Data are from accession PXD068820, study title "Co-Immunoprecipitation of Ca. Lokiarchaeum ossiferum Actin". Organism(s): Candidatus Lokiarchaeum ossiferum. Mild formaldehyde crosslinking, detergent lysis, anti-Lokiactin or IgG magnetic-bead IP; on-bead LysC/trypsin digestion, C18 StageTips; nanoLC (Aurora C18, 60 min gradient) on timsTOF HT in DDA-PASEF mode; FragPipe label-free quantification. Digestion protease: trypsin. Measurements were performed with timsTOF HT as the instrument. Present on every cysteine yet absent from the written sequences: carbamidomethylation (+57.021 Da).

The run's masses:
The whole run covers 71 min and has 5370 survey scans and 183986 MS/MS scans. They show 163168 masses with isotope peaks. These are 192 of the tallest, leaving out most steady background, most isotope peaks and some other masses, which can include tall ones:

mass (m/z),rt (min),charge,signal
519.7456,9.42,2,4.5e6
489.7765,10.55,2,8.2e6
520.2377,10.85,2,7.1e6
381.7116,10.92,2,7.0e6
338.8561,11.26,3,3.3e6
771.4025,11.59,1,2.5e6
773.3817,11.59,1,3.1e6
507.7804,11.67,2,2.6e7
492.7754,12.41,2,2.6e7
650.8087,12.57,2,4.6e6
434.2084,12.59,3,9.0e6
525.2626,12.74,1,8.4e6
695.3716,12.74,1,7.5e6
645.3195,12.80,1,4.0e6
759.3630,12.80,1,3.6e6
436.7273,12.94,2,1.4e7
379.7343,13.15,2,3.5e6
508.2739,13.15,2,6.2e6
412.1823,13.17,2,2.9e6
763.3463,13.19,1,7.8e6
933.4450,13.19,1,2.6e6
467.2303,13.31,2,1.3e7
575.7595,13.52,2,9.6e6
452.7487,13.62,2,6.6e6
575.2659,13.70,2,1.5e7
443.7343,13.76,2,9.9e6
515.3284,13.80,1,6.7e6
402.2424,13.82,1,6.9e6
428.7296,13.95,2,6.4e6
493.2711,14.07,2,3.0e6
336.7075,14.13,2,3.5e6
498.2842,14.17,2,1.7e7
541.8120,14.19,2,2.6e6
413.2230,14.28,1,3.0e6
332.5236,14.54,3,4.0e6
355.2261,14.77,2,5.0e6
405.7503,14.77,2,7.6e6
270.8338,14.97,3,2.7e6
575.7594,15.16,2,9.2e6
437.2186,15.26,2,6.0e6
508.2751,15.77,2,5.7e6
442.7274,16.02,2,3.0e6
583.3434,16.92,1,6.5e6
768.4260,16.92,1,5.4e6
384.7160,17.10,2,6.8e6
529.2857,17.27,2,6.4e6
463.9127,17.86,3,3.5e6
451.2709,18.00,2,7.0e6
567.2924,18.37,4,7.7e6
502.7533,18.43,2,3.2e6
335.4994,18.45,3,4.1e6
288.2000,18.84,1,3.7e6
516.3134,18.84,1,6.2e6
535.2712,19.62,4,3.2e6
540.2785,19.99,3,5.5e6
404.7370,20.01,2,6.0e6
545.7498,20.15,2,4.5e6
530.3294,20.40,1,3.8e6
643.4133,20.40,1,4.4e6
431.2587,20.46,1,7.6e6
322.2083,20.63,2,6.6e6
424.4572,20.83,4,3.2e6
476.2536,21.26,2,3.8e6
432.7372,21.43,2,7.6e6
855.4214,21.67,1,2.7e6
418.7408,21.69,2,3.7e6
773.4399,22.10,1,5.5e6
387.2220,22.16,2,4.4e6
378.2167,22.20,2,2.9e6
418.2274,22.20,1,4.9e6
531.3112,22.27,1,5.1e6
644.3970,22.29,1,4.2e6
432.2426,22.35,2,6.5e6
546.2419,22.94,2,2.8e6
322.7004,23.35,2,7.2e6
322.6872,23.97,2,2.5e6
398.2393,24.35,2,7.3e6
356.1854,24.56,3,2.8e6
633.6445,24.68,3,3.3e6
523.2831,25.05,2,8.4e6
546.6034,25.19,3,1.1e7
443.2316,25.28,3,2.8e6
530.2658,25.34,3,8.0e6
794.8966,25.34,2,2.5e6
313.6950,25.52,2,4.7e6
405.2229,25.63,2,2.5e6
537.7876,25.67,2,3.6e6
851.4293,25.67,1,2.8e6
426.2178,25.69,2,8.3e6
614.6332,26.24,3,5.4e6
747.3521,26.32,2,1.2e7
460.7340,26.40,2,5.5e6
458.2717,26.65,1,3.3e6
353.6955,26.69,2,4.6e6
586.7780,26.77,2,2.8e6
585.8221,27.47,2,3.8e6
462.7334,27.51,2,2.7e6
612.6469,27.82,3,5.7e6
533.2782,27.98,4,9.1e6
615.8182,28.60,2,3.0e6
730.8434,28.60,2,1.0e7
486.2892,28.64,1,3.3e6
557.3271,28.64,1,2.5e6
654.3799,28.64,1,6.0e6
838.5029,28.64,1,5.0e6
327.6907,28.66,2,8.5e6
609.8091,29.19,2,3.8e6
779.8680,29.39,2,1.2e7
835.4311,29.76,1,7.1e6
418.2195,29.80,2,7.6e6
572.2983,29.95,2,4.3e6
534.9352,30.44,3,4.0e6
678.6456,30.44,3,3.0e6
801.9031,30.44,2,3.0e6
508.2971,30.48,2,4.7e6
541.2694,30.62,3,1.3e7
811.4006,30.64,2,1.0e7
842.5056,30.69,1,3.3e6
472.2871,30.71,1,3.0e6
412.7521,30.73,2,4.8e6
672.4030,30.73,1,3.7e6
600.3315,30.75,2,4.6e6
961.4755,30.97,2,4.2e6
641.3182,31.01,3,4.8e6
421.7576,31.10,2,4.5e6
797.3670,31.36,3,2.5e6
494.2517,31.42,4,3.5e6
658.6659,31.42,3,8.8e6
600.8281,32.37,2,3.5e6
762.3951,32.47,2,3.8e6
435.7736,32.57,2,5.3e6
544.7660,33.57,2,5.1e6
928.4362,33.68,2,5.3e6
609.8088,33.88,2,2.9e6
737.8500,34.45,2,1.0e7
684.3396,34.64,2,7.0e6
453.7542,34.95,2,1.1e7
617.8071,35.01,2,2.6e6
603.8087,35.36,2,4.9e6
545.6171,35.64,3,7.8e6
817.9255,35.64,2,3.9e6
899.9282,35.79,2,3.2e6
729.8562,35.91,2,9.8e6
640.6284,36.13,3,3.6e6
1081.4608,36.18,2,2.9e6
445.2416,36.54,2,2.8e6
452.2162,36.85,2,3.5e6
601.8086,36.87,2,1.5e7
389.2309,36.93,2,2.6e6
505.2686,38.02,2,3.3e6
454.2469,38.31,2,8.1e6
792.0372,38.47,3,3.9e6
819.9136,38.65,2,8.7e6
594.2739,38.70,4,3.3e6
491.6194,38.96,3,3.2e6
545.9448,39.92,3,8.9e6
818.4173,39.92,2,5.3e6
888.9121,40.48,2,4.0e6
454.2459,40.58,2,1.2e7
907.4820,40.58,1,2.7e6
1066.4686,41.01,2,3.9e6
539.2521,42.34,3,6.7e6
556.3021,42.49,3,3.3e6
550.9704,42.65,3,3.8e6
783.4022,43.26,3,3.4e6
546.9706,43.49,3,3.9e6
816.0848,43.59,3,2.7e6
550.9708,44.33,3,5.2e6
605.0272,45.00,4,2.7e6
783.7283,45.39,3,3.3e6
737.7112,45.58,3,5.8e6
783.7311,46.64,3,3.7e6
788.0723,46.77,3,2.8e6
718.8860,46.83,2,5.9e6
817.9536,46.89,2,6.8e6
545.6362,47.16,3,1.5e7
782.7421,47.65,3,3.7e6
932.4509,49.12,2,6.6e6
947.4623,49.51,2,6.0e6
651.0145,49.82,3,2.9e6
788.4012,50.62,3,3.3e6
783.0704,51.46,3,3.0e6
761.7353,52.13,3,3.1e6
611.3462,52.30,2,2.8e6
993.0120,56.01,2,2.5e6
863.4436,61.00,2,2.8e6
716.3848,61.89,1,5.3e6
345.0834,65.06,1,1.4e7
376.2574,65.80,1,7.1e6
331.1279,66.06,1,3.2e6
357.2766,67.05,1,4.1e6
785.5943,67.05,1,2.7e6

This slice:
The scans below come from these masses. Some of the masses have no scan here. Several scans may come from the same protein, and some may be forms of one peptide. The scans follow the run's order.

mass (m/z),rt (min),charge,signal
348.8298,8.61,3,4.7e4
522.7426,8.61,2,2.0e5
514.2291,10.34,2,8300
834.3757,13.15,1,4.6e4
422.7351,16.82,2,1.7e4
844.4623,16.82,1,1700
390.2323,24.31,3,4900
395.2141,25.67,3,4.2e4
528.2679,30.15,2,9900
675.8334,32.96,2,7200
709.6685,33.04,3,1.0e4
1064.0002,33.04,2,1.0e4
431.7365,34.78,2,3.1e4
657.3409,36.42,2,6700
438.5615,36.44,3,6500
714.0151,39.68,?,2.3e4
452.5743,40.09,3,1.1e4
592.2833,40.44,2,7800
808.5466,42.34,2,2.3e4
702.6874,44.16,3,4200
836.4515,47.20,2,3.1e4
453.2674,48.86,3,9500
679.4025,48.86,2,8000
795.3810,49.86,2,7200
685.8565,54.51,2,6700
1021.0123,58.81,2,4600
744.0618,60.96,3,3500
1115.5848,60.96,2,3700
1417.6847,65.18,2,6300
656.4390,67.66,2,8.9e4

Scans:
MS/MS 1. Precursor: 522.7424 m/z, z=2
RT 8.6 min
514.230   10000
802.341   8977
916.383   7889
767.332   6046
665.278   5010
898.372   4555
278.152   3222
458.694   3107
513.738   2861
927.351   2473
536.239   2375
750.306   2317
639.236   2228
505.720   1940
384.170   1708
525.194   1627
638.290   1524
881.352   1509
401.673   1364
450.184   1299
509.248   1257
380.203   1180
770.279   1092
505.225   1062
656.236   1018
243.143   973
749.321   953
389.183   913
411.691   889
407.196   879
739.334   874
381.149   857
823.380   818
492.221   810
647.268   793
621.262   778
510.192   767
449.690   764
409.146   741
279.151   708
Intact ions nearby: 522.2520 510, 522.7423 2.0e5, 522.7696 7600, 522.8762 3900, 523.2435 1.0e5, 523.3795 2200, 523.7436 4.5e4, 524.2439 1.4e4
Proposed peptide: KNHEEEMK [firm]
Source protein: Keratin, type I cytoskeletal 10 (KRT10, P13645, Homo sapiens) (or a close relative), a common contaminant
Fragment annotation:
514.230   10000 precursor-NH3++
802.341   8977 y6+
916.383   7889 y7+
767.332   6046 b6+
665.278   5010 y5+
898.372   4555 b7+
278.152   3222 y2+
458.694   3107 y7++
513.738   2861 precursor-H2O++
927.351   2473 ?
536.239   2375 y4+
750.306   2317 b6-NH3+
639.236   2228 ?
505.720   1940 ?
384.170   1708 b6++
525.194   1627 int. HEEE
638.290   1524 b5+
881.352   1509 b7-NH3+
401.673   1364 y6++
450.184   1299 y7-NH3++
509.248   1257 b4+
380.203   1180 b3+
770.279   1092 ?
505.225   1062 ?
656.236   1018 ?
243.143   973 b2+
749.321   953 b6-H2O+
389.183   913 y3-H2O+
411.691   889 ?
407.196   879 y3+
739.334   874 a6+
381.149   857 int. NHE
823.380   818 ?
492.221   810 b4-NH3+
647.268   793 y5-H2O+
621.262   778 b5-NH3+
510.192   767 int. NHEE
449.690   764 b7++
409.146   741 ?
279.151   708 ?

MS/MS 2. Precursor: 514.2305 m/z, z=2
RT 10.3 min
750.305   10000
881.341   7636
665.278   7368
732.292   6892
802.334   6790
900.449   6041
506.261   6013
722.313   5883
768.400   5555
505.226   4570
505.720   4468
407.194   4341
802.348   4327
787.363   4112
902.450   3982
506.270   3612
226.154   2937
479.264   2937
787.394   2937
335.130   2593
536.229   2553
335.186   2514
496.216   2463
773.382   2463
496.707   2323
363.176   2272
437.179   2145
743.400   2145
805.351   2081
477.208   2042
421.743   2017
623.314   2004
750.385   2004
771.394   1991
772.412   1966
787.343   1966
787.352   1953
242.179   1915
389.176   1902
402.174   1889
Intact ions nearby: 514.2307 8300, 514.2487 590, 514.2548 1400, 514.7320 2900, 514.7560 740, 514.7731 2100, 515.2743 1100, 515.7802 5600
Against scan 1, this peptide measures about 17.02 Da lighter. Recurring here: that scan's y3+, y5+ and y6+. Shifted by that mass: scan 1's b3+ to 363.176, b6+ to 750.305, b7+ to 881.341.
Proposed peptide: KN[Ammonia-loss]HEEEMK [tentative]
Source protein: Keratin, type I cytoskeletal 10 (KRT10, P13645, Homo sapiens) (or a close relative), a common contaminant, if the peptide is right
Fragment annotation:
750.305   10000 b6+
881.341   7636 b7+
665.278   7368 y5+
732.292   6892 b6-H2O+
802.334   6790 y6+
900.449   6041 ?
506.261   6013 ?
722.313   5883 ?
768.400   5555 ?
505.226   4570 precursor-H2O++
505.720   4468 ?
407.194   4341 y3+
802.348   4327 ?
787.363   4112 ?
902.450   3982 ?
506.270   3612 ?
226.154   2937 ?
479.264   2937 ?
787.394   2937 ?
335.130   2593 ?
536.229   2553 ?
335.186   2514 ?
496.216   2463 ?
773.382   2463 ?
496.707   2323 ?
363.176   2272 b3+
437.179   2145 ?
743.400   2145 ?
805.351   2081 ?
477.208   2042 ?
421.743   2017 ?
623.314   2004 ?
750.385   2004 ?
771.394   1991 ?
772.412   1966 ?
787.343   1966 ?
787.352   1953 ?
242.179   1915 ?
389.176   1902 ?
402.174   1889 ?

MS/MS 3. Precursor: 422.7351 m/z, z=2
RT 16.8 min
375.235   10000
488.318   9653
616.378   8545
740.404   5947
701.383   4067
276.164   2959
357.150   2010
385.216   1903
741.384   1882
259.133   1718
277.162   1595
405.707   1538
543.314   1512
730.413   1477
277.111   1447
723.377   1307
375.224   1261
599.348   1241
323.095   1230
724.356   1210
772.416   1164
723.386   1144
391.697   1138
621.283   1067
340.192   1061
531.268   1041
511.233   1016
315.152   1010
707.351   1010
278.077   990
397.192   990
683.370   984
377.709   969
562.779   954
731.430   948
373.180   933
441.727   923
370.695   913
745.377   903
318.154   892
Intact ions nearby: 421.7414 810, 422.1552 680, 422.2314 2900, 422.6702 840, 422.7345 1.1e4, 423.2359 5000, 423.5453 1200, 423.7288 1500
Proposed peptide: NNQLVTR [firm]
Source protein: Vitamin B12 import ATP-binding protein BtuD (NEF87_000850, A0ABY6HM24)
Fragment annotation:
375.235   10000 y3+
488.318   9653 y4+
616.378   8545 y5+
740.404   5947 ?
701.383   4067 ?
276.164   2959 y2+
357.150   2010 b3+
385.216   1903 ?
741.384   1882 ?
259.133   1718 ?
277.162   1595 ?
405.707   1538 ?
543.314   1512 ?
730.413   1477 y6+
277.111   1447 ?
723.377   1307 ?
375.224   1261 ?
599.348   1241 y5-NH3+
323.095   1230 ?
724.356   1210 ?
772.416   1164 ?
723.386   1144 ?
391.697   1138 ?
621.283   1067 ?
340.192   1061 ?
531.268   1041 ?
511.233   1016 ?
315.152   1010 ?
707.351   1010 ?
278.077   990 ?
397.192   990 ?
683.370   984 ?
377.709   969 ?
562.779   954 ?
731.430   948 ?
373.180   933 ?
441.727   923 ?
370.695   913 ?
745.377   903 ?
318.154   892 ?

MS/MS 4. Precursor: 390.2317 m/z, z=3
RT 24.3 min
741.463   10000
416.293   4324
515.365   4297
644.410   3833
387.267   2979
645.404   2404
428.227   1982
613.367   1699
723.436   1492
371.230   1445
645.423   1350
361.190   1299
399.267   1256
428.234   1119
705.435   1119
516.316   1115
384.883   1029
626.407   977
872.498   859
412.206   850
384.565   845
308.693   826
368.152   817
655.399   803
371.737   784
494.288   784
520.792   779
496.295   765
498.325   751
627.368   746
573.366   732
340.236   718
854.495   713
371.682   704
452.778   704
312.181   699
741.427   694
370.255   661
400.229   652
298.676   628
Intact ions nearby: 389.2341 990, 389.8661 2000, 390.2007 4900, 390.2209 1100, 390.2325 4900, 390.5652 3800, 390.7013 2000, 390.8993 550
Proposed peptide: KAPMPEVLRK [firm]
Source protein: Transcription initiation factor IIB (NEF87_001884, A0ABY6HT01)
Fragment annotation:
741.463   10000 y6+
416.293   4324 y3+
515.365   4297 y4+
644.410   3833 y5+
387.267   2979 ?
645.404   2404 ?
428.227   1982 ?
613.367   1699 ?
723.436   1492 ?
371.230   1445 y6++
645.423   1350 ?
361.190   1299 ?
399.267   1256 y3-NH3+
428.234   1119 b4+
705.435   1119 ?
516.316   1115 ?
384.883   1029 ?
626.407   977 y5-H2O+
872.498   859 y7+
412.206   850 ?
384.565   845 precursor-NH3+++
308.693   826 ?
368.152   817 ?
655.399   803 ?
371.737   784 ?
494.288   784 ?
520.792   779 y9++
496.295   765 ?
498.325   751 ?
627.368   746 ?
573.366   732 ?
340.236   718 ?
854.495   713 y7-H2O+
371.682   704 ?
452.778   704 ?
312.181   699 ?
741.427   694 ?
370.255   661 ?
400.229   652 ?
298.676   628 ?

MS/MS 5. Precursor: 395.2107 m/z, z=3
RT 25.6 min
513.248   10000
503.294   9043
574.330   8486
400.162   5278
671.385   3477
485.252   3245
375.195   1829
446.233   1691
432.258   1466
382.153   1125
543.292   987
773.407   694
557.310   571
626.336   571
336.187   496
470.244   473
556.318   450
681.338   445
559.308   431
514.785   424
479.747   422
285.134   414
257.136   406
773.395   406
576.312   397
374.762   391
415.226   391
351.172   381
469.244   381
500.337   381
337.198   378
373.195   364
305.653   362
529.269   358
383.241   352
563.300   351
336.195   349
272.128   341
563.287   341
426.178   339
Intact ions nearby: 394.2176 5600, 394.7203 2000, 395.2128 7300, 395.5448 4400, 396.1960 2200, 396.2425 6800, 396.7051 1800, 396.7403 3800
Proposed peptide: HFDLPAAERK [firm]
Source protein: Branched-chain-amino-acid transaminase (NEF87_001447, A0ABY6HQJ4)
Fragment annotation:
513.248   10000 b4+
503.294   9043 y4+
574.330   8486 y5+
400.162   5278 b3+
671.385   3477 y6+
485.252   3245 a4+
375.195   1829 ?
446.233   1691 ?
432.258   1466 y3+
382.153   1125 b3-H2O+
543.292   987 ?
773.407   694 ?
557.310   571 y5-NH3+
626.336   571 ?
336.187   496 ?
470.244   473 ?
556.318   450 y5-H2O+
681.338   445 b6+
559.308   431 ?
514.785   424 y9-H2O++
479.747   422 ?
285.134   414 b2+
257.136   406 a2+
773.395   406 ?
576.312   397 ?
374.762   391 ?
415.226   391 y3-NH3+
351.172   381 ?
469.244   381 ?
500.337   381 ?
337.198   378 ?
373.195   364 ?
305.653   362 b5++
529.269   358 ?
383.241   352 ?
563.300   351 ?
336.195   349 y6++
272.128   341 ?
563.287   341 ?
426.178   339 ?

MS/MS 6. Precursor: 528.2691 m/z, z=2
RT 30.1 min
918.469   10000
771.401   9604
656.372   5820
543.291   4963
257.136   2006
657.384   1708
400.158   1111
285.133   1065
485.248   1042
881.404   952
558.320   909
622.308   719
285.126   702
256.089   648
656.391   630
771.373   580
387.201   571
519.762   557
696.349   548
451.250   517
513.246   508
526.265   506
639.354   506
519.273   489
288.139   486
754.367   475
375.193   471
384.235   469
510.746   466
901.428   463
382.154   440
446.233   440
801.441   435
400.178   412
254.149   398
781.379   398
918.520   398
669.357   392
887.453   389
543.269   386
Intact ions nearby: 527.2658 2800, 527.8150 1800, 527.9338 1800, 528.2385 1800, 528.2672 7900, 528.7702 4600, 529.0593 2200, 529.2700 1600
Against scan 5, the neutral mass is about 128.09 Da lighter. Recurring here: scan 5's b2+, b3+ and b4+. Moved by the same mass: scan 5's y5+ to 446.233 (y4+ here), y6+ to 543.291 (y5+ here).
Proposed peptide: HFDLPAAER [firm]
Source protein: Branched-chain-amino-acid transaminase (NEF87_001447, A0ABY6HQJ4)
Fragment annotation:
918.469   10000 y8+
771.401   9604 y7+
656.372   5820 y6+
543.291   4963 y5+
257.136   2006 a2+
657.384   1708 ?
400.158   1111 b3+
285.133   1065 b2+
485.248   1042 a4+
881.404   952 b8+
558.320   909 ?
622.308   719 ?
285.126   702 ?
256.089   648 ?
656.391   630 ?
771.373   580 ?
387.201   571 ?
519.762   557 precursor-NH3++
696.349   548 ?
451.250   517 ?
513.246   508 b4+
526.265   506 y5-NH3+
639.354   506 y6-NH3+
519.273   489 ?
288.139   486 ?
754.367   475 y7-NH3+
375.193   471 y3+
384.235   469 ?
510.746   466 ?
901.428   463 y8-NH3+
382.154   440 b3-H2O+
446.233   440 y4+
801.441   435 ?
400.178   412 ?
254.149   398 ?
781.379   398 ?
918.520   398 ?
669.357   392 ?
887.453   389 ?
543.269   386 ?

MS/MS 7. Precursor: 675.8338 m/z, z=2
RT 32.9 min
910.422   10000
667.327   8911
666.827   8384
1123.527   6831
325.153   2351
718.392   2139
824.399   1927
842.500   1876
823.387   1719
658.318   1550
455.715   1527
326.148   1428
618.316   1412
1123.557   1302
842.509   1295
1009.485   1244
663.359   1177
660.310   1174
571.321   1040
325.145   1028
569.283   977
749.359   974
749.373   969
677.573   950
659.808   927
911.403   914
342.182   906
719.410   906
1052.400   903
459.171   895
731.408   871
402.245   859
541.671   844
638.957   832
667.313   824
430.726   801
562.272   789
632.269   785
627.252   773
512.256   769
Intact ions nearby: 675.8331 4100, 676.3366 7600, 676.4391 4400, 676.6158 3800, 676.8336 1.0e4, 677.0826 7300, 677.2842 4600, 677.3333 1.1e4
Proposed peptide: QVNVSCQNVFR [firm]
Source protein: Vitamin B12 import ATP-binding protein BtuD (NEF87_000850, A0ABY6HM24)
Fragment annotation:
910.422   10000 y7+
667.327   8911 precursor-H2O++ isotope
666.827   8384 precursor-H2O++
1123.527   6831 y9+
325.153   2351 b3-NH3+
718.392   2139 ?
824.399   1927 ?
842.500   1876 ?
823.387   1719 y6+
658.318   1550 ?
455.715   1527 y7++
326.148   1428 ?
618.316   1412 ?
1123.557   1302 ?
842.509   1295 ?
1009.485   1244 y8+
663.359   1177 y5+
660.310   1174 ?
571.321   1040 ?
325.145   1028 ?
569.283   977 ?
749.359   974 ?
749.373   969 ?
677.573   950 ?
659.808   927 ?
911.403   914 ?
342.182   906 b3+
719.410   906 ?
1052.400   903 ?
459.171   895 ?
731.408   871 ?
402.245   859 ?
541.671   844 ?
638.957   832 ?
667.313   824 precursor-NH3++
430.726   801 ?
562.272   789 y9++
632.269   785 ?
627.252   773 ?
512.256   769 ?

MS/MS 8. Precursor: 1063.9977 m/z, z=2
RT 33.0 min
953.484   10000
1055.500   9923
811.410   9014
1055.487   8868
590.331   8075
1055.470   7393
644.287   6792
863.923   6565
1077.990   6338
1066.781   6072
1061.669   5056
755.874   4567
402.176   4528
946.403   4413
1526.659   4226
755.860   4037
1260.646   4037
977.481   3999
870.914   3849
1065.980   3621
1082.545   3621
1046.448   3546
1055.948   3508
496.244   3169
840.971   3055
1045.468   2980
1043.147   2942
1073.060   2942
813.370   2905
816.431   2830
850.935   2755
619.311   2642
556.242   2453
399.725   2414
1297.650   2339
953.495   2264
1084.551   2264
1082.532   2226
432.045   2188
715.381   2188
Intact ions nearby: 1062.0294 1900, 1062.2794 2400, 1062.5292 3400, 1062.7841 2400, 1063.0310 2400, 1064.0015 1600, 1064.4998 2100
Proposed peptide: [Acetyl]-MEVSQQSNVEHTNALQNR [firm]
Source protein: ECF transporter S component (NEF87_004509, A0ABY6I0J3)
Fragment annotation:
953.484   10000 ?
1055.500   9923 ?
811.410   9014 ?
1055.487   8868 precursor-NH3++
590.331   8075 ?
1055.470   7393 ?
644.287   6792 ?
863.923   6565 ?
1077.990   6338 ?
1066.781   6072 ?
1061.669   5056 ?
755.874   4567 y13++
402.176   4528 b3+
946.403   4413 b8+
1526.659   4226 b13+
755.860   4037 ?
1260.646   4037 ?
977.481   3999 y17++
870.914   3849 ?
1065.980   3621 ?
1082.545   3621 ?
1046.448   3546 ?
1055.948   3508 ?
496.244   3169 ?
840.971   3055 ?
1045.468   2980 b9+
1043.147   2942 ?
1073.060   2942 ?
813.370   2905 ?
816.431   2830 y7+
850.935   2755 ?
619.311   2642 ?
556.242   2453 ?
399.725   2414 ?
1297.650   2339 ?
953.495   2264 y8+
1084.551   2264 ?
1082.532   2226 y9+
432.045   2188 ?
715.381   2188 y6+

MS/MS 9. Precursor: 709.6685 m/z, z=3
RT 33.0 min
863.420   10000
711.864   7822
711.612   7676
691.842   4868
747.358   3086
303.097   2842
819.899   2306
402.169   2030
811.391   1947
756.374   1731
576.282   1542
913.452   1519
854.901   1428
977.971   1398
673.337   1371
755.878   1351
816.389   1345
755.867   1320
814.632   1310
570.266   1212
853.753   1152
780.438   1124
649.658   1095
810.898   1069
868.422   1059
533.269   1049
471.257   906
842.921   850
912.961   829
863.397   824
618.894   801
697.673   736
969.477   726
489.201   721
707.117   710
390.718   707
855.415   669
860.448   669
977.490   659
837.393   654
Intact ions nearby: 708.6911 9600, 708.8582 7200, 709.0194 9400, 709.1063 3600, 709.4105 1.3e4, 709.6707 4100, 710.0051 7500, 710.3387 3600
The same neutral mass as scan 8, in a different charge state and at about the same time. Shared peaks include scan 8's b3+, y13++ and y17++.
Proposed peptide: [Acetyl]-MEVSQQSNVEHTNALQNR [good]
Source protein: ECF transporter S component (NEF87_004509, A0ABY6I0J3)
Fragment annotation:
863.420   10000 y15++
711.864   7822 ?
711.612   7676 ?
691.842   4868 y12++
747.358   3086 y13-NH3++
303.097   2842 b2+
819.899   2306 y14++
402.169   2030 b3+
811.391   1947 y14-NH3++
756.374   1731 y13++ isotope
576.282   1542 ?
913.452   1519 ?
854.901   1428 y15-NH3++
977.971   1398 ?
673.337   1371 ?
755.878   1351 ?
816.389   1345 ?
755.867   1320 y13++
814.632   1310 ?
570.266   1212 ?
853.753   1152 ?
780.438   1124 ?
649.658   1095 ?
810.898   1069 y14-H2O++
868.422   1059 ?
533.269   1049 ?
471.257   906 ?
842.921   850 ?
912.961   829 y16++
863.397   824 ?
618.894   801 ?
697.673   736 ?
969.477   726 ?
489.201   721 b4+
707.117   710 ?
390.718   707 ?
855.415   669 ?
860.448   669 ?
977.490   659 y17++
837.393   654 ?

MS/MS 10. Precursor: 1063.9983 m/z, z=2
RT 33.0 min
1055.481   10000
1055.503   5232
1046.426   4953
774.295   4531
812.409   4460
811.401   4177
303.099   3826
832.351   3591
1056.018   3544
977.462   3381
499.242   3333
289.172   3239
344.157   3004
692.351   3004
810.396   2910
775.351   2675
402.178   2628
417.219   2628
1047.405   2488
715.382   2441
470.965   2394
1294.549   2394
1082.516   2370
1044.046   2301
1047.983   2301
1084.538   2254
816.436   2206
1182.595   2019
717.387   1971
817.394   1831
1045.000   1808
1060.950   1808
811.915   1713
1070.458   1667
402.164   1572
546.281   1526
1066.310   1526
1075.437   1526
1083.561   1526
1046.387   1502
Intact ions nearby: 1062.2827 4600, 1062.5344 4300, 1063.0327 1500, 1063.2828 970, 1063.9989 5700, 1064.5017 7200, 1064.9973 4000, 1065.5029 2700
The same precursor as scan 8 and at about the same time. Recurring here: scan 8's y6+, y7+, y9+ and y17++.
Proposed peptide: [Acetyl]-MEVSQQSNVEHTNALQNR [good]
Source protein: ECF transporter S component (NEF87_004509, A0ABY6I0J3)
Fragment annotation:
1055.481   10000 precursor-NH3++
1055.503   5232 ?
1046.426   4953 ?
774.295   4531 ?
812.409   4460 ?
811.401   4177 y14-NH3++
303.099   3826 b2+
832.351   3591 b7+
1056.018   3544 ?
977.462   3381 y17++
499.242   3333 ?
289.172   3239 ?
344.157   3004 int. SQQ
692.351   3004 ?
810.396   2910 ?
775.351   2675 ?
402.178   2628 ?
417.219   2628 y3+
1047.405   2488 ?
715.382   2441 y6+
470.965   2394 ?
1294.549   2394 b11-NH3+
1082.516   2370 y9+
1044.046   2301 ?
1047.983   2301 ?
1084.538   2254 ?
816.436   2206 y7+
1182.595   2019 ?
717.387   1971 ?
817.394   1831 ?
1045.000   1808 ?
1060.950   1808 ?
811.915   1713 ?
1070.458   1667 ?
402.164   1572 b3+
546.281   1526 ?
1066.310   1526 ?
1075.437   1526 ?
1083.561   1526 ?
1046.387   1502 ?

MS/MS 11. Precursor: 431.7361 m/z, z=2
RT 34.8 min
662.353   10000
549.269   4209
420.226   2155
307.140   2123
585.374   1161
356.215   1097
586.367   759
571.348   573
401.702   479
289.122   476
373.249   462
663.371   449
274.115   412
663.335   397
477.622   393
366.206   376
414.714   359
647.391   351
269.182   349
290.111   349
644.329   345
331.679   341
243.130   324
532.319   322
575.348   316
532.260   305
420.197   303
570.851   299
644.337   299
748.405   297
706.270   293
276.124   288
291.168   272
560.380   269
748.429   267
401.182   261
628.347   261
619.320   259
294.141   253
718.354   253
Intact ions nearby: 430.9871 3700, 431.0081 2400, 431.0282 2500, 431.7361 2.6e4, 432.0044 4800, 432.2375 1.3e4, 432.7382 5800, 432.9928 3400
Proposed peptide: SILEICK [fair]
Source protein: Branched-chain-amino-acid transaminase (NEF87_001447, A0ABY6HQJ4), if the peptide is right
Fragment annotation:
662.353   10000 y5+
549.269   4209 y4+
420.226   2155 y3+
307.140   2123 y2+
585.374   1161 ?
356.215   1097 int. ILE
586.367   759 ?
571.348   573 ?
401.702   479 ?
289.122   476 ?
373.249   462 ?
663.371   449 ?
274.115   412 ?
663.335   397 ?
477.622   393 ?
366.206   376 ?
414.714   359 ?
647.391   351 ?
269.182   349 ?
290.111   349 ?
644.329   345 ?
331.679   341 y5++
243.130   324 int. LE
532.319   322 ?
575.348   316 ?
532.260   305 ?
420.197   303 ?
570.851   299 ?
644.337   299 y5-H2O+
748.405   297 ?
706.270   293 ?
276.124   288 ?
291.168   272 ?
560.380   269 ?
748.429   267 ?
401.182   261 ?
628.347   261 ?
619.320   259 ?
294.141   253 ?
718.354   253 ?

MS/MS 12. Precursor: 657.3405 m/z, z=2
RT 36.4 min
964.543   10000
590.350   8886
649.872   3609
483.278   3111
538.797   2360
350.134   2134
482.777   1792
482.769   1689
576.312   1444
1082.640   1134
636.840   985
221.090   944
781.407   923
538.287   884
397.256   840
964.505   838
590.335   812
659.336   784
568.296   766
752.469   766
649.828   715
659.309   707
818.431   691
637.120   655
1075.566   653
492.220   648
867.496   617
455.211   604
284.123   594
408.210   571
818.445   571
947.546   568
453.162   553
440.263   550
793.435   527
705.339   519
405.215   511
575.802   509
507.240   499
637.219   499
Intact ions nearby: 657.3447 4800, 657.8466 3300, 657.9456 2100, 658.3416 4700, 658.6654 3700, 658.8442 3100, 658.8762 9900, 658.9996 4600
Proposed peptide: YGEPDELILHK [firm]
Source protein: Transcription initiation factor IIB (NEF87_001884, A0ABY6HT01)
Fragment annotation:
964.543   10000 y8+
590.350   8886 ?
649.872   3609 ?
483.278   3111 ?
538.797   2360 ?
350.134   2134 b3+
482.777   1792 y8++
482.769   1689 ?
576.312   1444 ?
1082.640   1134 ?
636.840   985 ?
221.090   944 b2+
781.407   923 ?
538.287   884 y9-H2O++
397.256   840 y3+
964.505   838 ?
590.335   812 ?
659.336   784 ?
568.296   766 int. PDELI
752.469   766 y6+
649.828   715 ?
659.309   707 ?
818.431   691 ?
637.120   655 ?
1075.566   653 y9-H2O+
492.220   648 ?
867.496   617 y7+
455.211   604 int. PDEL
284.123   594 int. GEP
408.210   571 ?
818.445   571 ?
947.546   568 ?
453.162   553 ?
440.263   550 ?
793.435   527 ?
705.339   519 ?
405.215   511 ?
575.802   509 y10++
507.240   499 ?
637.219   499 ?

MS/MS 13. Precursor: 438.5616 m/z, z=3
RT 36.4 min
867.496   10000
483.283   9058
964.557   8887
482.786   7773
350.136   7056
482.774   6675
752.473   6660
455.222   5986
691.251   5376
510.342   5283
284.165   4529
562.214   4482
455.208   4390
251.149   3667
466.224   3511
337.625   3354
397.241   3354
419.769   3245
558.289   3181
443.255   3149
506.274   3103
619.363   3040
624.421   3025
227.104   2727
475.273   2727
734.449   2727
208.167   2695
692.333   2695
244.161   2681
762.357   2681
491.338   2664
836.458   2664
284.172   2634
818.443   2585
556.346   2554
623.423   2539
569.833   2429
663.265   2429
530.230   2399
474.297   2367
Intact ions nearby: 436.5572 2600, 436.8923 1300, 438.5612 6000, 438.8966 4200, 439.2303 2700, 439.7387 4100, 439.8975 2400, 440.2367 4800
Same neutral mass as scan 12, at another charge and at about the same time. Recurring here: scan 12's b3+, y6+, y7+, y8+ and y8++.
Proposed peptide: YGEPDELILHK [firm]
Source protein: Transcription initiation factor IIB (NEF87_001884, A0ABY6HT01)
Fragment annotation:
867.496   10000 y7+
483.283   9058 ?
964.557   8887 y8+
482.786   7773 ?
350.136   7056 b3+
482.774   6675 y8++
752.473   6660 y6+
455.222   5986 ?
691.251   5376 b6+
510.342   5283 y4+
284.165   4529 ?
562.214   4482 b5+
455.208   4390 ?
251.149   3667 ?
466.224   3511 ?
337.625   3354 ?
397.241   3354 ?
419.769   3245 ?
558.289   3181 ?
443.255   3149 ?
506.274   3103 ?
619.363   3040 ?
624.421   3025 ?
227.104   2727 ?
475.273   2727 ?
734.449   2727 y6-H2O+
208.167   2695 ?
692.333   2695 ?
244.161   2681 ?
762.357   2681 ?
491.338   2664 ?
836.458   2664 ?
284.172   2634 y2+
818.443   2585 ?
556.346   2554 ?
623.423   2539 y5+
569.833   2429 ?
663.265   2429 a6+
530.230   2399 ?
474.297   2367 ?

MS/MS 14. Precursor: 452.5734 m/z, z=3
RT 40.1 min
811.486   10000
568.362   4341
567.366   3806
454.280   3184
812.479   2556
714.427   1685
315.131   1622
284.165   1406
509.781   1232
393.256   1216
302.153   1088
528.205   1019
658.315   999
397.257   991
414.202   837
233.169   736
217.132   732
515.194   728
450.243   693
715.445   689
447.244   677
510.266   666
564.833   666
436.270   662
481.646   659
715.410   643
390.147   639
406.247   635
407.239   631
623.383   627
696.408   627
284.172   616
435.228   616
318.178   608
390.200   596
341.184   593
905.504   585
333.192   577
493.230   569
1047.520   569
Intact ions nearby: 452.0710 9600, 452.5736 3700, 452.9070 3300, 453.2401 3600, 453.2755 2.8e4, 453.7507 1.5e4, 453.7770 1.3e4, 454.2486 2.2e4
Proposed peptide: MVANEPFLGLHK [firm]
Source protein: Branched-chain-amino-acid transaminase (NEF87_001447, A0ABY6HQJ4)
Fragment annotation:
811.486   10000 y7+
568.362   4341 ?
567.366   3806 y5+
454.280   3184 y4+
812.479   2556 ?
714.427   1685 y6+
315.131   1622 int. ANE
284.165   1406 ?
509.781   1232 ?
393.256   1216 ?
302.153   1088 b3+
528.205   1019 ?
658.315   999 ?
397.257   991 y3+
414.202   837 int. VANE
233.169   736 ?
217.132   732 ?
515.194   728 ?
450.243   693 ?
715.445   689 ?
447.244   677 ?
510.266   666 ?
564.833   666 ?
436.270   662 y4-H2O+
481.646   659 ?
715.410   643 ?
390.147   639 ?
406.247   635 y7++
407.239   631 ?
623.383   627 ?
696.408   627 ?
284.172   616 y2+
435.228   616 ?
318.178   608 ?
390.200   596 ?
341.184   593 ?
905.504   585 ?
333.192   577 ?
493.230   569 ?
1047.520   569 ?

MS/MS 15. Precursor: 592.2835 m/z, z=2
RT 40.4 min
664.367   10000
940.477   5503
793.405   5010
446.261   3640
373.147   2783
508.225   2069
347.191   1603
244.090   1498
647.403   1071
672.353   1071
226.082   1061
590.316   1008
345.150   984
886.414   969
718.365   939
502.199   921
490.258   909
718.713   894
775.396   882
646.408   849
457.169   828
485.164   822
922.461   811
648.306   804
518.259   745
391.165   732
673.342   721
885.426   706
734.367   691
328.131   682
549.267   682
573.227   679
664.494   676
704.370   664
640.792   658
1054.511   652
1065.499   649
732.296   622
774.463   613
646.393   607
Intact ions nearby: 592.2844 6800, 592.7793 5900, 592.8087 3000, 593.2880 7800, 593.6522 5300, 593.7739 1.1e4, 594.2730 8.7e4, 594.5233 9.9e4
Proposed peptide: ENFEAFVAEK [firm]
Source protein: Dinitrogenase iron-molybdenum cofactor biosynthesis domain-containing protein (NEF87_001804, A0ABY6HPS6)
Fragment annotation:
664.367   10000 y6+
940.477   5503 y8+
793.405   5010 y7+
446.261   3640 y4+
373.147   2783 b3-H2O+
508.225   2069 ?
347.191   1603 y3+
244.090   1498 b2+
647.403   1071 ?
672.353   1071 ?
226.082   1061 b2-H2O+
590.316   1008 ?
345.150   984 ?
886.414   969 ?
718.365   939 ?
502.199   921 b4-H2O+
490.258   909 ?
718.713   894 ?
775.396   882 y7-H2O+
646.408   849 ?
457.169   828 ?
485.164   822 ?
922.461   811 y8-H2O+
648.306   804 ?
518.259   745 ?
391.165   732 b3+
673.342   721 ?
885.426   706 ?
734.367   691 ?
328.131   682 ?
549.267   682 ?
573.227   679 b5-H2O+
664.494   676 ?
704.370   664 ?
640.792   658 ?
1054.511   652 y9+
1065.499   649 ?
732.296   622 ?
774.463   613 ?
646.393   607 ?

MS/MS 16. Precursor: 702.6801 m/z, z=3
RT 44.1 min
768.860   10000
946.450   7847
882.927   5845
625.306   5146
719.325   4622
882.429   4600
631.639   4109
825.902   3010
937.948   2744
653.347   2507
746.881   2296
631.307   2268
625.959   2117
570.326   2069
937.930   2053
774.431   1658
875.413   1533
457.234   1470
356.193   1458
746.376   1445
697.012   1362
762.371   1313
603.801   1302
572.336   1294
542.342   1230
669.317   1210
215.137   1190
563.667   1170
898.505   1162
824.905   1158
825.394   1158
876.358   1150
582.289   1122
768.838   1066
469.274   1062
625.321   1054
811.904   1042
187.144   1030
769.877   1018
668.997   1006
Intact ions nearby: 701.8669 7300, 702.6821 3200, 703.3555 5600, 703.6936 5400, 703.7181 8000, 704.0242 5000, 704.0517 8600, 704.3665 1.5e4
Proposed peptide: TLQNIVNCSDSTFHQITK [good]
Source protein: Transcription initiation factor IIB (NEF87_001884, A0ABY6HT01)
Fragment annotation:
768.860   10000 y13++
946.450   7847 y16++
882.927   5845 y15++ isotope
625.306   5146 ?
719.325   4622 y12++
882.429   4600 y15++
631.639   4109 y16+++ isotope
825.902   3010 ?
937.948   2744 ?
653.347   2507 ?
746.881   2296 ?
631.307   2268 y16+++
625.959   2117 ?
570.326   2069 b5+
937.930   2053 y16-NH3++
774.431   1658 ?
875.413   1533 ?
457.234   1470 b4+
356.193   1458 int. LQN
746.376   1445 ?
697.012   1362 precursor-NH3+++
762.371   1313 ?
603.801   1302 ?
572.336   1294 ?
542.342   1230 ?
669.317   1210 ?
215.137   1190 b2+
563.667   1170 ?
898.505   1162 ?
824.905   1158 ?
825.394   1158 y14++
876.358   1150 ?
582.289   1122 y10++
768.838   1066 ?
469.274   1062 int. LQNI
625.321   1054 ?
811.904   1042 ?
187.144   1030 a2+
769.877   1018 ?
668.997   1006 y17+++

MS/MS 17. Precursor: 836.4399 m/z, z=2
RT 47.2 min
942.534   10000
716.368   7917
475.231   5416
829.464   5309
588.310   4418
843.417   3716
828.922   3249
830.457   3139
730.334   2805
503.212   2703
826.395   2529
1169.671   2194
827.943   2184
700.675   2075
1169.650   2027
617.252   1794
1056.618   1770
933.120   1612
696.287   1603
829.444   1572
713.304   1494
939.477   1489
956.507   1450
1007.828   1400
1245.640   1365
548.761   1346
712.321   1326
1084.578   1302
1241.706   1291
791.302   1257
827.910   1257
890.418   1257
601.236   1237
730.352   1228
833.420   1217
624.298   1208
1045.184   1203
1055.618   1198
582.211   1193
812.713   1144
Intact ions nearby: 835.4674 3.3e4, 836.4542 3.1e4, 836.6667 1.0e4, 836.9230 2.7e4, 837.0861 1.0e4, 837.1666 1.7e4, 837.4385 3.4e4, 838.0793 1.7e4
Proposed peptide: TTDNANILLQIDNAR [firm]
Source protein: Keratin, type I cytoskeletal 10 (KRT10, P13645, Homo sapiens) (or a close relative), a common contaminant
Fragment annotation:
942.534   10000 y8+
716.368   7917 y6+
475.231   5416 y4+
829.464   5309 ?
588.310   4418 y5+
843.417   3716 b8+
828.922   3249 ?
830.457   3139 ?
730.334   2805 b7+
503.212   2703 b5+
826.395   2529 b8-NH3+
1169.671   2194 y10+
827.943   2184 ?
700.675   2075 ?
1169.650   2027 ?
617.252   1794 b6+
1056.618   1770 ?
933.120   1612 ?
696.287   1603 ?
829.444   1572 y7+
713.304   1494 b7-NH3+
939.477   1489 b9-NH3+
956.507   1450 b9+
1007.828   1400 ?
1245.640   1365 ?
548.761   1346 ?
712.321   1326 b7-H2O+
1084.578   1302 b10+
1241.706   1291 ?
791.302   1257 ?
827.910   1257 precursor-NH3++
890.418   1257 ?
601.236   1237 ?
730.352   1228 ?
833.420   1217 ?
624.298   1208 ?
1045.184   1203 ?
1055.618   1198 y9+
582.211   1193 ?
812.713   1144 ?

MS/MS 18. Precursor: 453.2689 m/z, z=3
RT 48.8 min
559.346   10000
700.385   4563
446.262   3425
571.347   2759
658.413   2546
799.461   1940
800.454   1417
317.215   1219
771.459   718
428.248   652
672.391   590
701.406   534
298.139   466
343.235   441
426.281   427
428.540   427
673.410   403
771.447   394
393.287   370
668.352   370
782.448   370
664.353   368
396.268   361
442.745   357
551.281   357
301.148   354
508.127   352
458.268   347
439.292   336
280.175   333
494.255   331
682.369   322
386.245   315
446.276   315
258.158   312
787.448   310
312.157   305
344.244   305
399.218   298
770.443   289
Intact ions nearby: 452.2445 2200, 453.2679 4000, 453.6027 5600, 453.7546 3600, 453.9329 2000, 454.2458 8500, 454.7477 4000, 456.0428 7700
Proposed peptide: KITIDEVIEGIK [firm]
Source protein: Branched-chain-amino-acid transaminase (NEF87_001447, A0ABY6HQJ4)
Fragment annotation:
559.346   10000 y5+
700.385   4563 b6+
446.262   3425 y4+
571.347   2759 b5+
658.413   2546 y6+
799.461   1940 b7+
800.454   1417 ?
317.215   1219 y3+
771.459   718 a7+
428.248   652 y4-H2O+
672.391   590 a6+
701.406   534 ?
298.139   466 ?
343.235   441 b3+
426.281   427 ?
428.540   427 ?
673.410   403 ?
771.447   394 ?
393.287   370 ?
668.352   370 ?
782.448   370 ?
664.353   368 ?
396.268   361 ?
442.745   357 y8-H2O++
551.281   357 ?
301.148   354 ?
508.127   352 ?
458.268   347 ?
439.292   336 b4-NH3+
280.175   333 y5++
494.255   331 ?
682.369   322 b6-H2O+
386.245   315 ?
446.276   315 ?
258.158   312 ?
787.448   310 y7+
312.157   305 ?
344.244   305 ?
399.218   298 ?
770.443   289 y7-NH3+

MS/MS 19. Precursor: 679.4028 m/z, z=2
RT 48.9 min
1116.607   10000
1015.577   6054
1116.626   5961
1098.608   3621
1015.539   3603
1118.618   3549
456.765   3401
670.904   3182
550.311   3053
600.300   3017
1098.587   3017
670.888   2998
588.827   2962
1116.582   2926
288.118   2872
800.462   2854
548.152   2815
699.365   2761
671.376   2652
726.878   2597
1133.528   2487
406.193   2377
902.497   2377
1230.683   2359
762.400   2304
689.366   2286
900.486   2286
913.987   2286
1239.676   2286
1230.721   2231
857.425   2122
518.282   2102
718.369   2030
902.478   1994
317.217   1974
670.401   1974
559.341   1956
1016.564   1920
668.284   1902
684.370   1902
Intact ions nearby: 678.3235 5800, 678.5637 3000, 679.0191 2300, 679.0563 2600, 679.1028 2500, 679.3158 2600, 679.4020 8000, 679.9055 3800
Proposed peptide: KITIDEVIEGIK [firm]
Source protein: Branched-chain-amino-acid transaminase (NEF87_001447, A0ABY6HQJ4)
Fragment annotation:
1116.607   10000 y10+
1015.577   6054 y9+
1116.626   5961 ?
1098.608   3621 b10+
1015.539   3603 ?
1118.618   3549 ?
456.765   3401 b8++
670.904   3182 precursor-H2O++ isotope
550.311   3053 ?
600.300   3017 ?
1098.587   3017 ?
670.888   2998 precursor-NH3++
588.827   2962 ?
1116.582   2926 ?
288.118   2872 ?
800.462   2854 ?
548.152   2815 ?
699.365   2761 ?
671.376   2652 ?
726.878   2597 ?
1133.528   2487 ?
406.193   2377 ?
902.497   2377 ?
1230.683   2359 ?
762.400   2304 ?
689.366   2286 ?
900.486   2286 ?
913.987   2286 ?
1239.676   2286 ?
1230.721   2231 ?
857.425   2122 ?
518.282   2102 ?
718.369   2030 ?
902.478   1994 y8+
317.217   1974 y3+
670.401   1974 precursor-H2O++
559.341   1956 y5+
1016.564   1920 ?
668.284   1902 ?
684.370   1902 ?

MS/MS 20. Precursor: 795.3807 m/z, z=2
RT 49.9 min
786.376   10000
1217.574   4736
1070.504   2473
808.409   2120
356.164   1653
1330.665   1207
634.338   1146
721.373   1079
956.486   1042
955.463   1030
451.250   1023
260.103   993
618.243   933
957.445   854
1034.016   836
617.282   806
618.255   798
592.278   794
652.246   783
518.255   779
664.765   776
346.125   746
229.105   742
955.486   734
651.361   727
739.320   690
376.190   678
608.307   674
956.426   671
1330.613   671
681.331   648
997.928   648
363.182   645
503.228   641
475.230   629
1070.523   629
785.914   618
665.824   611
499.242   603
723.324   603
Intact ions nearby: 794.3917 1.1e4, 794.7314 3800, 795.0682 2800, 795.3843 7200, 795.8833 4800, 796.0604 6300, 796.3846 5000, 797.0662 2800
Proposed peptide: QMIFDFSSTAVESK [firm]
Source protein: JAB domain-containing protein (NEF87_001365, A0ABY6HNU6)
Fragment annotation:
786.376   10000 precursor-H2O++
1217.574   4736 y11+
1070.504   2473 y10+
808.409   2120 y8+
356.164   1653 b3-NH3+
1330.665   1207 y12+
634.338   1146 y6+
721.373   1079 y7+
956.486   1042 ?
955.463   1030 y9+
451.250   1023 ?
260.103   993 b2+
618.243   933 ?
957.445   854 ?
1034.016   836 ?
617.282   806 b5-H2O+
618.255   798 b5-NH3+
592.278   794 ?
652.246   783 ?
518.255   779 ?
664.765   776 ?
346.125   746 ?
229.105   742 ?
955.486   734 ?
651.361   727 ?
739.320   690 ?
376.190   678 ?
608.307   674 ?
956.426   671 b8+
1330.613   671 ?
681.331   648 ?
997.928   648 ?
363.182   645 y3+
503.228   641 b4-NH3+
475.230   629 ?
1070.523   629 ?
785.914   618 ?
665.824   611 y12++
499.242   603 ?
723.324   603 ?

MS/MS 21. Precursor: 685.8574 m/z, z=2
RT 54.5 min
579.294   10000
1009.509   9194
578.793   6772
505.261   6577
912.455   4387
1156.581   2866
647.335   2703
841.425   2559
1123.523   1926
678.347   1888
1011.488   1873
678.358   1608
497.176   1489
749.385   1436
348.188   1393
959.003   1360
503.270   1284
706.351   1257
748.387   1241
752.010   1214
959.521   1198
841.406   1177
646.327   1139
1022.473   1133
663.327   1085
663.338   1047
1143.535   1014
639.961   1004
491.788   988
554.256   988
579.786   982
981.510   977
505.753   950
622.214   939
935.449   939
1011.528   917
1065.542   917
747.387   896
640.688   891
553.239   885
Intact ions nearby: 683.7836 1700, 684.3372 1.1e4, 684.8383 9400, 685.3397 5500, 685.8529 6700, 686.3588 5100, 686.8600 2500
Proposed peptide: TIFPAYGLGEFR [good]
Source protein: Transcription initiation factor IIB (NEF87_001884, A0ABY6HT01)
Fragment annotation:
579.294   10000 ?
1009.509   9194 y9+
578.793   6772 y10++
505.261   6577 y9++
912.455   4387 y8+
1156.581   2866 y10+
647.335   2703 ?
841.425   2559 y7+
1123.523   1926 ?
678.347   1888 ?
1011.488   1873 ?
678.358   1608 y6+
497.176   1489 ?
749.385   1436 ?
348.188   1393 ?
959.003   1360 ?
503.270   1284 ?
706.351   1257 ?
748.387   1241 ?
752.010   1214 ?
959.521   1198 ?
841.406   1177 ?
646.327   1139 ?
1022.473   1133 ?
663.327   1085 ?
663.338   1047 ?
1143.535   1014 ?
639.961   1004 ?
491.788   988 ?
554.256   988 ?
579.786   982 ?
981.510   977 ?
505.753   950 ?
622.214   939 ?
935.449   939 ?
1011.528   917 ?
1065.542   917 ?
747.387   896 ?
640.688   891 ?
553.239   885 ?

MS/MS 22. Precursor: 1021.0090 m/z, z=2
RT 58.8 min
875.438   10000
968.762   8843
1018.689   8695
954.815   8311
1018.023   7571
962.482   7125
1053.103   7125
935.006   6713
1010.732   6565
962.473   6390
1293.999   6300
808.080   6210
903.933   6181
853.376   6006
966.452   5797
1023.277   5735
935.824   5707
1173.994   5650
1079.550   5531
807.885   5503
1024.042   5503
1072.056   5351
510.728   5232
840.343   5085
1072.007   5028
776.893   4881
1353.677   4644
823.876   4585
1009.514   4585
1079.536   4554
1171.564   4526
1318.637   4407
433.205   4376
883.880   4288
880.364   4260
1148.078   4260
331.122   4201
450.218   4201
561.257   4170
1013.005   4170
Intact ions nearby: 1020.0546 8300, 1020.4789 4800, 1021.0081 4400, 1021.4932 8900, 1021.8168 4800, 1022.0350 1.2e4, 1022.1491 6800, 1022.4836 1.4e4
Proposed peptide: N[Deamidated]GFLQEYILSPQTVSSEK [fair]
Source protein: JAB domain-containing protein (NEF87_001365, A0ABY6HNU6), if the peptide is right
Fragment annotation:
875.438   10000 y8+
968.762   8843 ?
1018.689   8695 ?
954.815   8311 ?
1018.023   7571 ?
962.482   7125 y9+
1053.103   7125 ?
935.006   6713 ?
1010.732   6565 ?
962.473   6390 ?
1293.999   6300 ?
808.080   6210 ?
903.933   6181 ?
853.376   6006 b7+
966.452   5797 b8+
1023.277   5735 ?
935.824   5707 ?
1173.994   5650 ?
1079.550   5531 ?
807.885   5503 ?
1024.042   5503 ?
1072.056   5351 ?
510.728   5232 ?
840.343   5085 ?
1072.007   5028 ?
776.893   4881 ?
1353.677   4644 ?
823.876   4585 ?
1009.514   4585 ?
1079.536   4554 b9+
1171.564   4526 ?
1318.637   4407 ?
433.205   4376 b4+
883.880   4288 ?
880.364   4260 ?
1148.078   4260 ?
331.122   4201 ?
450.218   4201 y4+
561.257   4170 b5+
1013.005   4170 ?

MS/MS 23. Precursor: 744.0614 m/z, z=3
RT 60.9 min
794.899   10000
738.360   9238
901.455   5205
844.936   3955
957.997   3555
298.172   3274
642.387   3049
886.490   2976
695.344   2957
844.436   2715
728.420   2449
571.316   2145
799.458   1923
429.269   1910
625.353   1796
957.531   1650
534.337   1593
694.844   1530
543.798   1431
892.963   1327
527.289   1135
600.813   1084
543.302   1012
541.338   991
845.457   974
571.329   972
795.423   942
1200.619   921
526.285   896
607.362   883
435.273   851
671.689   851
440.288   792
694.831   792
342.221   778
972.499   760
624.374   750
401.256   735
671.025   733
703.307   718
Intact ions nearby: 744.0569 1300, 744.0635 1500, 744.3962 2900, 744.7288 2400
Proposed peptide: TTLLNVISGMDQASAGHVFIR [firm]
Source protein: Vitamin B12 import ATP-binding protein BtuD (NEF87_000850, A0ABY6HM24)
Fragment annotation:
794.899   10000 y15++
738.360   9238 y14++
901.455   5205 y17++
844.936   3955 y16++ isotope
957.997   3555 y18++
298.172   3274 b3-H2O+
642.387   3049 b6+
886.490   2976 y8+
695.344   2957 ?
844.436   2715 y16++
728.420   2449 y6+
571.316   2145 ?
799.458   1923 y7+
429.269   1910 b4+
625.353   1796 b6-NH3+
957.531   1650 y9+
534.337   1593 y4+
694.844   1530 y13++
543.798   1431 ?
892.963   1327 ?
527.289   1135 ?
600.813   1084 y11++
543.302   1012 y10++
541.338   991 ?
845.457   974 ?
571.329   972 ?
795.423   942 ?
1200.619   921 y11+
526.285   896 b5-NH3+
607.362   883 ?
435.273   851 y3+
671.689   851 ?
440.288   792 int. LLNV
694.831   792 ?
342.221   778 ?
972.499   760 ?
624.374   750 b6-H2O+
401.256   735 ?
671.025   733 ?
703.307   718 ?

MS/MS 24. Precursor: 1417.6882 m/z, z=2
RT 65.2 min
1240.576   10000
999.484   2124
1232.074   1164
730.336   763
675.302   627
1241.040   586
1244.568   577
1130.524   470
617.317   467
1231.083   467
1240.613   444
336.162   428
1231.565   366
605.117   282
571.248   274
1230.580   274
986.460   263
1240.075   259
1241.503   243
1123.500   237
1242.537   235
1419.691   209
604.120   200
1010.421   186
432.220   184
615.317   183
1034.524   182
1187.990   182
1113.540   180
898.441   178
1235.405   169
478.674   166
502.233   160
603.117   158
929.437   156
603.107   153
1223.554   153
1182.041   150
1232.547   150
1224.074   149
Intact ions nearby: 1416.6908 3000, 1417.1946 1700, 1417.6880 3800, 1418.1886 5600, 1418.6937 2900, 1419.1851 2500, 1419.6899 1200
Proposed peptide: not identified

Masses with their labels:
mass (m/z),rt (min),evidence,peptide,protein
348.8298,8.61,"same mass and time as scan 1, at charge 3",KNHEEEMK,"KRT10 of Homo sapiens (or a close relative), a contaminant"
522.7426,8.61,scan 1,KNHEEEMK,"KRT10 of Homo sapiens (or a close relative), a contaminant"
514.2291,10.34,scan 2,KN[Ammonia-loss]HEEEMK (uncertain),"KRT10 of Homo sapiens (or a close relative), a contaminant, if the peptide is right"
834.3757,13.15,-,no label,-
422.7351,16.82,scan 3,NNQLVTR,Vitamin B12 import ATP-binding protein BtuD (A0ABY6HM24)
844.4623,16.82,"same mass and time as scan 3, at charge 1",NNQLVTR,Vitamin B12 import ATP-binding protein BtuD (A0ABY6HM24)
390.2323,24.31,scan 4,KAPMPEVLRK,Transcription initiation factor IIB (A0ABY6HT01)
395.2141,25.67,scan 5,HFDLPAAERK,Branched-chain-amino-acid transaminase (A0ABY6HQJ4)
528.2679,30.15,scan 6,HFDLPAAER,Branched-chain-amino-acid transaminase (A0ABY6HQJ4)
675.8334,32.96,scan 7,QVNVSCQNVFR,Vitamin B12 import ATP-binding protein BtuD (A0ABY6HM24)
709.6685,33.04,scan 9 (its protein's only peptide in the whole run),[Acetyl]-MEVSQQSNVEHTNALQNR,ECF transporter S component (A0ABY6I0J3) (rests on one peptide)
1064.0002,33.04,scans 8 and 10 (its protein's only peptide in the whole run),[Acetyl]-MEVSQQSNVEHTNALQNR,ECF transporter S component (A0ABY6I0J3) (rests on one peptide)
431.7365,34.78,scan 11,SILEICK (uncertain),"Branched-chain-amino-acid transaminase (A0ABY6HQJ4), if the peptide is right"
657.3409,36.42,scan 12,YGEPDELILHK,Transcription initiation factor IIB (A0ABY6HT01)
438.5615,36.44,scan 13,YGEPDELILHK,Transcription initiation factor IIB (A0ABY6HT01)
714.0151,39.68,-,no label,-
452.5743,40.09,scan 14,MVANEPFLGLHK,Branched-chain-amino-acid transaminase (A0ABY6HQJ4)
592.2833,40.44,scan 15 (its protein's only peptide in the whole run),ENFEAFVAEK,Dinitrogenase iron-molybdenum cofactor biosynthesis domain-containing protein (A0ABY6HPS6) (rests on one peptide)
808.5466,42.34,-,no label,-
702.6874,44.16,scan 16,TLQNIVNCSDSTFHQITK,Transcription initiation factor IIB (A0ABY6HT01)
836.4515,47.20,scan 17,TTDNANILLQIDNAR,"KRT10 of Homo sapiens (or a close relative), a contaminant"
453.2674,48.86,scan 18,KITIDEVIEGIK,Branched-chain-amino-acid transaminase (A0ABY6HQJ4)
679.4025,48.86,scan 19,KITIDEVIEGIK,Branched-chain-amino-acid transaminase (A0ABY6HQJ4)
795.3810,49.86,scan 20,QMIFDFSSTAVESK,JAB domain-containing protein (A0ABY6HNU6)
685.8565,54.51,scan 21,TIFPAYGLGEFR,Transcription initiation factor IIB (A0ABY6HT01)
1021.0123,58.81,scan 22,N[Deamidated]GFLQEYILSPQTVSSEK (uncertain),"JAB domain-containing protein (A0ABY6HNU6), if the peptide is right"
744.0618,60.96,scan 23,TTLLNVISGMDQASAGHVFIR,Vitamin B12 import ATP-binding protein BtuD (A0ABY6HM24)
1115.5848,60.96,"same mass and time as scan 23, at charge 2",TTLLNVISGMDQASAGHVFIR,Vitamin B12 import ATP-binding protein BtuD (A0ABY6HM24)
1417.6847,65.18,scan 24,no label,-
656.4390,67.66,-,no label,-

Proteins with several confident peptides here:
- Scans 1 and 17: 2 peptides of Keratin, type I cytoskeletal 10 (KRT10, P13645, Homo sapiens), a common contaminant. These scans cover residues 214-228 and 285-292 of its 584 residues. Scan 2 may belong here too.
- Scans 3, 7 and 23: 3 peptides of Vitamin B12 import ATP-binding protein BtuD (NEF87_000850, A0ABY6HM24). These scans cover residues 30-40, 76-96 and 331-337 of its 363 residues.
- Scans 4, 12, 13, 16 and 21: 4 peptides of Transcription initiation factor IIB (NEF87_001884, A0ABY6HT01). These scans cover residues 3-14, 27-37, 244-253 and 330-347 of its 454 residues.
- Scans 5, 6, 14, 18 and 19: 4 peptides of Branched-chain-amino-acid transaminase (NEF87_001447, A0ABY6HQJ4). These scans cover residues 140-151 and 269-289 of its 356 residues. Scan 11 may belong here too.